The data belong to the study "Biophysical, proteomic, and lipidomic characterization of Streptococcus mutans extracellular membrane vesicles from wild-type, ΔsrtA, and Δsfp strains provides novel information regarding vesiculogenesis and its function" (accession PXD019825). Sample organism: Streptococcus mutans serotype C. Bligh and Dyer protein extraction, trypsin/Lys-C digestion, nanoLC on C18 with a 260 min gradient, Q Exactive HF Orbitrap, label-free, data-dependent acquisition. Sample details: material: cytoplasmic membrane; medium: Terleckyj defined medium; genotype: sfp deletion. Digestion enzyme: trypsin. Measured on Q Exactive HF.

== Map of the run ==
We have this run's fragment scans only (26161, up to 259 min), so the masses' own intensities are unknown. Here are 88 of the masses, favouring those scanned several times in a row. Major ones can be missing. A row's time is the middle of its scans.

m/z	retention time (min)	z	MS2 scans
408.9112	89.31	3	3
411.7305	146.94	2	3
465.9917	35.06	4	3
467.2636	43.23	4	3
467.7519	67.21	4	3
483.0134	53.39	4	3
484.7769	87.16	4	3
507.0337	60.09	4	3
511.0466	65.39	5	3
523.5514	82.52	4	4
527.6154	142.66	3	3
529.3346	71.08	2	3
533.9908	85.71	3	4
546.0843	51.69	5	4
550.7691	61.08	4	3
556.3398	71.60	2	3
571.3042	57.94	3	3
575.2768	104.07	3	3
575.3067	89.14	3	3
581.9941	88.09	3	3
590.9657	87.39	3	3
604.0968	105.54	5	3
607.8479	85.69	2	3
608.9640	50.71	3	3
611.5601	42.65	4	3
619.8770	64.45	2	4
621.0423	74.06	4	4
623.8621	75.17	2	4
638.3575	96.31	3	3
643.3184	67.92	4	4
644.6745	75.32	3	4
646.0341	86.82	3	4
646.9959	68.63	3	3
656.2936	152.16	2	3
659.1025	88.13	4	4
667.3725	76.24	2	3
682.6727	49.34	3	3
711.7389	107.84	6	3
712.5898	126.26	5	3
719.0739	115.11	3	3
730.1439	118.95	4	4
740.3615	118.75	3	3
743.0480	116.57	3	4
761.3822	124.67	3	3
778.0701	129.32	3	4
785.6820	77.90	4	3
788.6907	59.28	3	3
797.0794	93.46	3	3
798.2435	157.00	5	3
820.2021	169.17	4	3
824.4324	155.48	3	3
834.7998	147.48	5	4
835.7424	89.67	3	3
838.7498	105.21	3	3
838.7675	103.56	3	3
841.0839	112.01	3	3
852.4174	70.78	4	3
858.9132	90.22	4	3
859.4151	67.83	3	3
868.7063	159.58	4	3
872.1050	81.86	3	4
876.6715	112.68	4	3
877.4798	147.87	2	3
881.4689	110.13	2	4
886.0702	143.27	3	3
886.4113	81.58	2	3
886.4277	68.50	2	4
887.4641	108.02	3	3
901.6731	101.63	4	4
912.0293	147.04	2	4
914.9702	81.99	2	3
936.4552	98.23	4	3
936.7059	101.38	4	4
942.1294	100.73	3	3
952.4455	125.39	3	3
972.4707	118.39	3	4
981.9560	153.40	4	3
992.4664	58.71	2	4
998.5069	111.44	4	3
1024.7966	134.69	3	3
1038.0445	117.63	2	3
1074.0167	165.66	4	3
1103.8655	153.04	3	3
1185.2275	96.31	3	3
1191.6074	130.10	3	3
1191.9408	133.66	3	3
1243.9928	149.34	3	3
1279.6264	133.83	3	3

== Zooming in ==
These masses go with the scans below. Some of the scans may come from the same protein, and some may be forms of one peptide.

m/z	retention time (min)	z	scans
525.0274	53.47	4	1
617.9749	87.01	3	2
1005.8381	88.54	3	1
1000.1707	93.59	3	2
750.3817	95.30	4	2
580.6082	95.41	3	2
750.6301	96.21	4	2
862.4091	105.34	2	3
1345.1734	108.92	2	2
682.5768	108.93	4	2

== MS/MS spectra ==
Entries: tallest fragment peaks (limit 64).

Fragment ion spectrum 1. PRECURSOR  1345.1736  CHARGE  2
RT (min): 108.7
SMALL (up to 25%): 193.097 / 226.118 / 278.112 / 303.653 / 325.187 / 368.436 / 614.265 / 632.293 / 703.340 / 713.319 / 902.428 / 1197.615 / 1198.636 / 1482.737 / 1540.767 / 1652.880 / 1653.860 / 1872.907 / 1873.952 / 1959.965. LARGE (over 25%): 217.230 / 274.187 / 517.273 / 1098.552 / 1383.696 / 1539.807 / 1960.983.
Assignment: GYANPQVSGYLGVWVPVGAAADQDVR (90%)
Protein: Glucosyltransferase-I (gtfB, P08987) (or a close relative)
Peak assignments: y11 = 1098.552, y13 = 1383.696, y2 = 274.187, y15 = 1539.807, y4 = 517.273, internal-PQ = 226.118, y12 = 1197.615, internal-PQV = 325.187, y19 = 1959.965, y9 = 902.428, y16 = 1652.880, y5 = 632.293, y6 = 703.340, b7-NH3 = 713.319, a2 = 193.097, b6-NH3 = 614.265

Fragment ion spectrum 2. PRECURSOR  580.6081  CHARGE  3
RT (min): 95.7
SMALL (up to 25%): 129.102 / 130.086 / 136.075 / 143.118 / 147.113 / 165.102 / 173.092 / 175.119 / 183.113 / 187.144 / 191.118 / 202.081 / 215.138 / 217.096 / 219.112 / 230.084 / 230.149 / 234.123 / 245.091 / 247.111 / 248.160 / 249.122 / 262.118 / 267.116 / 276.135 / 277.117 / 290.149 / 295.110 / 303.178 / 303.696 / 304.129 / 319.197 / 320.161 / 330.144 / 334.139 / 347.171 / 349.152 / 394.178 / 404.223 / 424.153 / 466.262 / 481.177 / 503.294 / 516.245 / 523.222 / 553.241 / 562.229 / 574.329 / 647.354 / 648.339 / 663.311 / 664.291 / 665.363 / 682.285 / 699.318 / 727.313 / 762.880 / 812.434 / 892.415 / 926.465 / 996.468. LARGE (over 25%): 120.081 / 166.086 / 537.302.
Assignment: VM(ox)FEGFSNFQAFATK (99%)
Protein: Glucosyltransferase-I (gtfB, P08987) (or a close relative)
Peak assignments: imm(F) = 120.081, y5 = 537.302, y4 = 466.262, y2 = 248.160, y3 = 319.197, b2 = 247.111, y6 = 665.363, y6-NH3 = 648.339, y1-H2O = 129.102, internal-FEG = 334.139, y1 = 147.113, y7 = 812.434, a2 = 219.112, internal-FSN = 349.152, b6-CH4SO = 663.311, b3 = 394.178, y1-NH3 = 130.086, internal-FQ = 276.135, internal-M(ox)F = 295.110, y2-H2O = 230.149, b6 = 727.313, internal-FQA = 347.171, internal-M(ox)FE = 424.153, internal-SN = 202.081, y6-H2O = 647.354, b4 = 523.222, b5-H2O = 562.229, internal-FE = 277.117, internal-M(ox)FEG = 481.177, internal-M(ox)F-CO = 267.116, internal-AFA = 290.149, internal-FE-CO = 249.122, a6 = 699.318, b5-CH4SO = 516.245, internal-NF-CO = 234.123, y9-NH3 = 996.468, y8 = 926.465, b2-CH4SO = 183.113, internal-FAT = 320.161, internal-AT = 173.092, internal-NF = 262.118

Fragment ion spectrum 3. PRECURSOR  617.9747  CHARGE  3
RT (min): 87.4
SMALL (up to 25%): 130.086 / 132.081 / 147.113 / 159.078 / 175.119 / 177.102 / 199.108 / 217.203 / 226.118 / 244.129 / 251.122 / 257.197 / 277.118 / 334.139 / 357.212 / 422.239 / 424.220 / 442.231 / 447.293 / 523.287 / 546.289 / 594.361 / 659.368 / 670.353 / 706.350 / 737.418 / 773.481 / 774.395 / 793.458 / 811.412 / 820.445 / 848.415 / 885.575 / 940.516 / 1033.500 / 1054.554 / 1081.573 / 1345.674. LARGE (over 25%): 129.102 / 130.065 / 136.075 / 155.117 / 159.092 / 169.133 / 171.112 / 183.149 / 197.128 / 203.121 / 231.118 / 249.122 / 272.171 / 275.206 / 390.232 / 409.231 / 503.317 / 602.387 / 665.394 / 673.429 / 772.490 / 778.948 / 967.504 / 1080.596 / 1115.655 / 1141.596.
Assignment: VMFEGFSNFQAFATKK (99%)
Protein: Glucosyltransferase-I (gtfB, P08987) (or a close relative)
Peak assignments: y2 = 275.206, a2 = 203.121, y1-H2O = 129.102, y10 = 1141.596, y6 = 665.394, b2 = 231.118, y5 = 594.361, internal-FEG = 334.139, y8 = 940.516, y4 = 447.293, y9 = 1054.554, y1 = 147.113, y14 2+ = 811.412, y2-H2O = 257.197, y1-NH3 = 130.086, y7 = 793.458, y12 = 1345.674
Likely co-fragmented peptide: VPVPTGSVTELVAVLDKK [z=3] - b2 = 197.128, y3 = 390.232, y4 = 503.317, y5 = 602.387, b8 = 737.418, y7 = 772.490, y8 = 885.575, b10 = 967.504, b11 = 1080.596

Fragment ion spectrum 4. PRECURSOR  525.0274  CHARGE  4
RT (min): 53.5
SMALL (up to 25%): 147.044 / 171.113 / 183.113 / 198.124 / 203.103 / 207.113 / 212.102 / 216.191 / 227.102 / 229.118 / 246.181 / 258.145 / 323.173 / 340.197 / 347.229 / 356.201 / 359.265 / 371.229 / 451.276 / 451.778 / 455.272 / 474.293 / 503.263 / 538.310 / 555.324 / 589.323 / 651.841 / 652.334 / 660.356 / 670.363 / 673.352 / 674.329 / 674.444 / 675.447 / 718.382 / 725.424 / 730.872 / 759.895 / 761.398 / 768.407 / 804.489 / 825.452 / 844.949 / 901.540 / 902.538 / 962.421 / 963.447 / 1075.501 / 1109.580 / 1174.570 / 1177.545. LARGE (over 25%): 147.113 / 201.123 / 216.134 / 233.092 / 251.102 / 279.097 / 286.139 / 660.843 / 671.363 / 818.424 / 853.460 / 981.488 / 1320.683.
Assignment: YDLGISKPNKYGTADDLVK (99%)
Protein: Glucosyltransferase-I (gtfB, P08987) (or a close relative)
Peak assignments: internal-IS = 201.123, y8 = 818.424, internal-SK = 216.134, a2 = 251.102, b2 = 279.097, y1 = 147.113, y9 = 981.488, y12 2+ = 660.843, internal-DLG = 286.139, y16 2+ = 853.460, y12 = 1320.683, internal-DL = 229.118, internal-KPN = 340.197, y14 2+ = 768.407, y2 = 246.181, y3 = 359.265, y4 = 474.293, internal-LG = 171.113, y7 = 761.398, internal-PN = 212.102, y6 = 660.356, y10 = 1109.580, internal-PNKY = 503.263, y5 = 589.323, internal-IS-H2O = 183.113, internal-SK-H2O = 198.124, internal-GIS = 258.145, internal-LGIS = 371.229, y12-H2O 2+ = 651.841, y12-NH3 2+ = 652.334, y16-NH3 2+ = 844.949, y14-NH3 2+ = 759.895
Likely co-fragmented peptide: RQAVTNPETILSIK [z=3] - y3 = 347.229, b3 = 356.201, b4 = 455.272, b6 = 670.363, y6 = 674.444

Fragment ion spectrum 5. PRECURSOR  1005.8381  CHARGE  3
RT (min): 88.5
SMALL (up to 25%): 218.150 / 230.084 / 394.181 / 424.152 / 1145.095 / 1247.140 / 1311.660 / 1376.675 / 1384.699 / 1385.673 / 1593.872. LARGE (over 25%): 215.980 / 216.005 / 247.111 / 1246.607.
Assignment: VM(ox)FEGFSN(deam)FQAFATKKEEYTNVVIAK (25%); or VM(ox)FEGFSNFQAFATKKEEYTNVVIAK as its M+1 isotope (20%); or VM(ox)FEGFSNFQAFATKKEEYTN(deam)VVIAK (10%); or VM(ox)FEGFSNFQ(deam)AFATKKEEYTNVVIAK (5%); or other (40%)
Protein: Glucosyltransferase-I (gtfB, P08987) (or a close relative), if the peptide is right
Peak assignments, assuming the first: b2 = 247.111, y22 2+ = 1247.140, y20 2+ = 1145.095, internal-M(ox)FE = 424.152, y2 = 218.150, y14 = 1593.872, y23 2+ = 1311.660, y24-NH3 2+ = 1376.675, b3 = 394.181

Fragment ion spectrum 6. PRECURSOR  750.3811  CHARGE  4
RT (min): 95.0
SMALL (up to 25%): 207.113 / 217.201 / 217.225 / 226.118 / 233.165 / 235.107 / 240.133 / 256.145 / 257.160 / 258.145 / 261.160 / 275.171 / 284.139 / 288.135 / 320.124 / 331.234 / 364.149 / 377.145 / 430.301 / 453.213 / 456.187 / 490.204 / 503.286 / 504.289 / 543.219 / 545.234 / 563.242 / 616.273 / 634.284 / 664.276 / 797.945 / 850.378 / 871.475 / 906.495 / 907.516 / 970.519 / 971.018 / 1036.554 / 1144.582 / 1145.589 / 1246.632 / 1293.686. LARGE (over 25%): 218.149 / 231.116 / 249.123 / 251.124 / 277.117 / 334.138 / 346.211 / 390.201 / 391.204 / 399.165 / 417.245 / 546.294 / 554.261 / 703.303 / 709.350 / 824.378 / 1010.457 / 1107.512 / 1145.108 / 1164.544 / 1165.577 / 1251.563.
Assignment: VMFEGFSNFQAFATKKEEYTNVVIAK (90%)
Protein: Glucosyltransferase-I (gtfB, P08987) (or a close relative)
Peak assignments: b2 = 231.116, y10 = 1165.577, y2 = 218.149, y3 = 331.234, y22 2+ = 1246.632, y20 2+ = 1144.582, y11 = 1293.686, y9 = 1036.554, y16 2+ = 906.495, y8 = 907.516, y4 = 430.301, y17 2+ isotope = 971.018, y17 2+ = 970.519
Likely co-fragmented peptide: FGDGSVASFESGPWDYEAAQK [z=3] - y2 = 275.171, b3 = 320.124, b4 = 377.145, y4 = 417.245, b6 = 563.242

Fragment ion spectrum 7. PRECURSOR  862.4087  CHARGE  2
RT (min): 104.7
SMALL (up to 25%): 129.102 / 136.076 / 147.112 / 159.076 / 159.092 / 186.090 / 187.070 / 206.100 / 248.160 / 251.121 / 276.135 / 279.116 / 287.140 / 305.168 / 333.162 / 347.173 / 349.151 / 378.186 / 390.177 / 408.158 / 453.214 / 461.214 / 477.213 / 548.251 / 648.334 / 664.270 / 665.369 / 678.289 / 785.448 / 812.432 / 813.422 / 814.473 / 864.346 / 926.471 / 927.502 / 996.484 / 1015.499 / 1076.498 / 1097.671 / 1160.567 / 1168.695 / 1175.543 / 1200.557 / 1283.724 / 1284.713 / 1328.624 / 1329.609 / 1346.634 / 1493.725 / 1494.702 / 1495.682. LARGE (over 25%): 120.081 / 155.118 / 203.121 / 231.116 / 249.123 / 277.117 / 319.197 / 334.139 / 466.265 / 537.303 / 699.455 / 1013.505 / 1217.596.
Against scan 2, this peptide measures about 16.00 Da lighter. The peaks in common include that scan's y1, y2, y3, y4, y5, y7 and y8. Shifted by that mass: scan 2's b2 to 231.116, b3 to 378.186.
Assignment: VMFEGFSNFQAFATK (99%)
Protein: Glucosyltransferase-I (gtfB, P08987) (or a close relative)
Peak assignments: a2 = 203.121, imm(F) = 120.081, b2 = 231.116, y11 = 1217.596, y9 = 1013.505, internal-FE = 277.117, y5 = 537.303, y4 = 466.265, y3 = 319.197, internal-FEG = 334.139, internal-FE-CO = 249.123, internal-MF-CO = 251.121, y2 = 248.160, y12 = 1346.634, y7 = 812.432, y8 = 926.471, y1-H2O = 129.102, y1 = 147.112, y10 = 1160.567, b3 = 378.186, internal-MF = 279.116, y6-NH3 = 648.334, y12-NH3 = 1329.609, internal-MFE = 408.158, internal-EG = 187.070, y12-H2O = 1328.624, internal-EG-CO = 159.076, y11-NH3 = 1200.557, internal-FQ = 276.135, internal-FSN = 349.151, y9-NH3 = 996.484, internal-FQA = 347.173, internal-NFQ = 390.177, internal-NFQA = 461.214

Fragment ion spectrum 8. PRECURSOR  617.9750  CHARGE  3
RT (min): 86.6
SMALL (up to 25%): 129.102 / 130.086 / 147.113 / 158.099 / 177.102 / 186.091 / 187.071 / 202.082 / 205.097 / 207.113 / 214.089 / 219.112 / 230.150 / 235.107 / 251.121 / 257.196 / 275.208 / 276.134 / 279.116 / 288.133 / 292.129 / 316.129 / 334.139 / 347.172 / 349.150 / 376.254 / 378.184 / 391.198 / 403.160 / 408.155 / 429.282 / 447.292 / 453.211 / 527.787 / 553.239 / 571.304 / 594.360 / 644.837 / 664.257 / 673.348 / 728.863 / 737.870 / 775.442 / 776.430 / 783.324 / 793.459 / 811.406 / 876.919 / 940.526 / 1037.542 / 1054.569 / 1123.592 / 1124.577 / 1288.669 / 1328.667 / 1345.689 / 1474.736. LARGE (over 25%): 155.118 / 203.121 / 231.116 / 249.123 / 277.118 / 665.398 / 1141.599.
The same precursor as scan 3. Shared peaks include that scan's y5, y6, y7, y8, y9, y10, y12 and y14 2+.
Assignment: VMFEGFSNFQAFATKK (99%)
Protein: Glucosyltransferase-I (gtfB, P08987) (or a close relative)
Peak assignments: a2 = 203.121, y10 = 1141.599, internal-FE-CO = 249.123, y6 = 665.398, internal-FE = 277.118, b2 = 231.116, internal-FEG = 334.139, y12 = 1345.689, y8 = 940.526, y7 = 793.459, y5 = 594.360, y1-H2O = 129.102, internal-MF-CO = 251.121, y9 = 1054.569, y4 = 447.292, y3 = 376.254, y12 2+ = 673.348, internal-GF-CO = 177.102, y7-NH3 = 776.430, internal-TK = 230.150, y2 = 275.208, y14 2+ = 811.406, y10 2+ = 571.304, y10-NH3 = 1124.577, y1 = 147.113, y13 2+ = 737.870, internal-GF = 205.097, y13-H2O 2+ = 728.863, internal-MF = 279.116, y11 = 1288.669, internal-SN = 202.082, internal-FEG-H2O = 316.129, y13 = 1474.736, internal-FQ = 276.134, internal-FSN = 349.150, y9-NH3 = 1037.542, y12-NH3 = 1328.667, internal-FS-CO = 207.113, y7-H2O = 775.442, y11 2+ = 644.837, internal-EG = 187.071, internal-AF = 219.112, internal-FS = 235.107, y1-NH3 = 130.086, internal-FQA = 347.172, internal-AFAT = 391.198, internal-GFS = 292.129, y4-H2O = 429.282, b3 = 378.184, y2-H2O = 257.196, y15 2+ = 876.919, y9 2+ = 527.787, y10-H2O = 1123.592

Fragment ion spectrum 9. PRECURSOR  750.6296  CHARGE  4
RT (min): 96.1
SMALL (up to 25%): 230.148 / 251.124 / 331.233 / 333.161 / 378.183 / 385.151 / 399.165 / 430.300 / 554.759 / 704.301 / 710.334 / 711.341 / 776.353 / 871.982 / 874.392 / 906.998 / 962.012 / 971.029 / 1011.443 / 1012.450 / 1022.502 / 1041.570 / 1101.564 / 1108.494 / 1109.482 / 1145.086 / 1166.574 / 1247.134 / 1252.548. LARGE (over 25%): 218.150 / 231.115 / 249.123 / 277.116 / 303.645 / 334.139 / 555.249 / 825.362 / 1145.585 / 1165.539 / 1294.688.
Compared with scan 6, the neutral mass is about 0.99 Da heavier. Recurring here: that scan's b2, y2, y3 and y4. Moved by the same mass, divided by the ion's charge: that scan's y10 to 1166.574, y11 to 1294.688, y16 2+ to 906.998, y17 2+ to 971.029, y20 2+ to 1145.086.
Assignment: VMFEGFSNFQAFATKKEEYTN(deam)VVIAK (75%); or other (25%)
Protein: Glucosyltransferase-I (gtfB, P08987) (or a close relative), if the peptide is right
Peak assignments: b2 = 231.115, internal-FEG = 334.139, y2 = 218.150, y20 2+ isotope = 1145.585, y11 = 1294.688, y3 = 331.233, y20 2+ = 1145.086, b3 = 378.183, y10 = 1166.574, y17-H2O 2+ = 962.012, y16 2+ = 906.998, y17 2+ = 971.029, y22 2+ = 1247.134, y19 2+ = 1101.564, y4 = 430.300

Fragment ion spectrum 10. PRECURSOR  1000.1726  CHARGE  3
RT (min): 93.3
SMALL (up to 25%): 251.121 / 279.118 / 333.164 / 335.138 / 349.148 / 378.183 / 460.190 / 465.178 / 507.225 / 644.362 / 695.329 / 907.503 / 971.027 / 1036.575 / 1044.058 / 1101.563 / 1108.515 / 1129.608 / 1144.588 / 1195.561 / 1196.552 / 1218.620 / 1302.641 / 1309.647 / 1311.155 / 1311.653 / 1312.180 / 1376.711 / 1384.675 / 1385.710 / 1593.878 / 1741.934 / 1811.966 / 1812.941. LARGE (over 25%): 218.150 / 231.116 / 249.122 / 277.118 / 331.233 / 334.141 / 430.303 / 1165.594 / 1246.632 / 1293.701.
Same neutral mass as scan 6, in a different charge state, but 2 min earlier. The peaks in common include that scan's y2, y3, y4, y9, y10, y11, y20 2+ and y22 2+.
Assignment: VMFEGFSNFQAFATKKEEYTNVVIAK (99%)
Protein: Glucosyltransferase-I (gtfB, P08987) (or a close relative)
Peak assignments: b2 = 231.116, y2 = 218.150, internal-FE-CO = 249.122, y3 = 331.233, y22 2+ = 1246.632, internal-FE = 277.118, y10 = 1165.594, internal-FEG = 334.141, y4 = 430.303, y11 = 1293.701, y20 2+ = 1144.588, y23 2+ isotope = 1311.653, y24 2+ = 1384.675, b3 = 378.183, y23-NH3 2+ = 1302.641, y14 = 1593.878, y9 = 1036.575, internal-MFEG = 465.178, y16 = 1811.966, y23 2+ = 1311.155, y18 2+ = 1044.058, b4 = 507.225, internal-FSN = 349.148

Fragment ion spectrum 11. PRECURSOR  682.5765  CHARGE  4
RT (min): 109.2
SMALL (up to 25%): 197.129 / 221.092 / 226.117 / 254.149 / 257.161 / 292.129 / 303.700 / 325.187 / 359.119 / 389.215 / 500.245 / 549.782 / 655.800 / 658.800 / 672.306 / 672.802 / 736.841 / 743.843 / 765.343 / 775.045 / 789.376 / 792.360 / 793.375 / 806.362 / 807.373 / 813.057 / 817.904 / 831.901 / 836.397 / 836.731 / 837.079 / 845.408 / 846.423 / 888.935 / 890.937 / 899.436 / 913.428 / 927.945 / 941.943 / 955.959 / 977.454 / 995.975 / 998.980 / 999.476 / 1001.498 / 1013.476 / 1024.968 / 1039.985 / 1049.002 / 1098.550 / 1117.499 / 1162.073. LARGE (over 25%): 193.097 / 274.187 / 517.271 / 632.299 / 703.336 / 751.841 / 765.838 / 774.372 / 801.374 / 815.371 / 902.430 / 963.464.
Assignment: not identified

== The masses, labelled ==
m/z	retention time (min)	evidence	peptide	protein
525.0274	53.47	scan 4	YDLGISKPNKYGTADDLVK	gtfB (or a close relative)
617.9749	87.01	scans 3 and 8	VMFEGFSNFQAFATKK	gtfB (or a close relative)
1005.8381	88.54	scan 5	VM(ox)FEGFSN(deam)FQAFATKKEEYTNVVIAK (only a guess)	gtfB (or a close relative), if the peptide is right
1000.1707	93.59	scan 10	VMFEGFSNFQAFATKKEEYTNVVIAK	gtfB (or a close relative)
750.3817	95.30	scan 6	VMFEGFSNFQAFATKKEEYTNVVIAK	gtfB (or a close relative)
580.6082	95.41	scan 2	VM(ox)FEGFSNFQAFATK	gtfB (or a close relative)
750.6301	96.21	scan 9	VMFEGFSNFQAFATKKEEYTN(deam)VVIAK (uncertain)	gtfB (or a close relative), if the peptide is right
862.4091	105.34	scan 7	VMFEGFSNFQAFATK	gtfB (or a close relative)
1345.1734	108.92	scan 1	GYANPQVSGYLGVWVPVGAAADQDVR	gtfB (or a close relative)
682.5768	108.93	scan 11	unknown	-

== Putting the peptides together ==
- Scans 1, 2, 3, 4, 6, 7, 8 and 10: 5 peptides of Glucosyltransferase-I (gtfB, P08987). These scans cover residues 780-805, 829-854 and 896-914 of its 1476 residues. Each could also come from a close relative. Scans 5 and 9 may belong here too.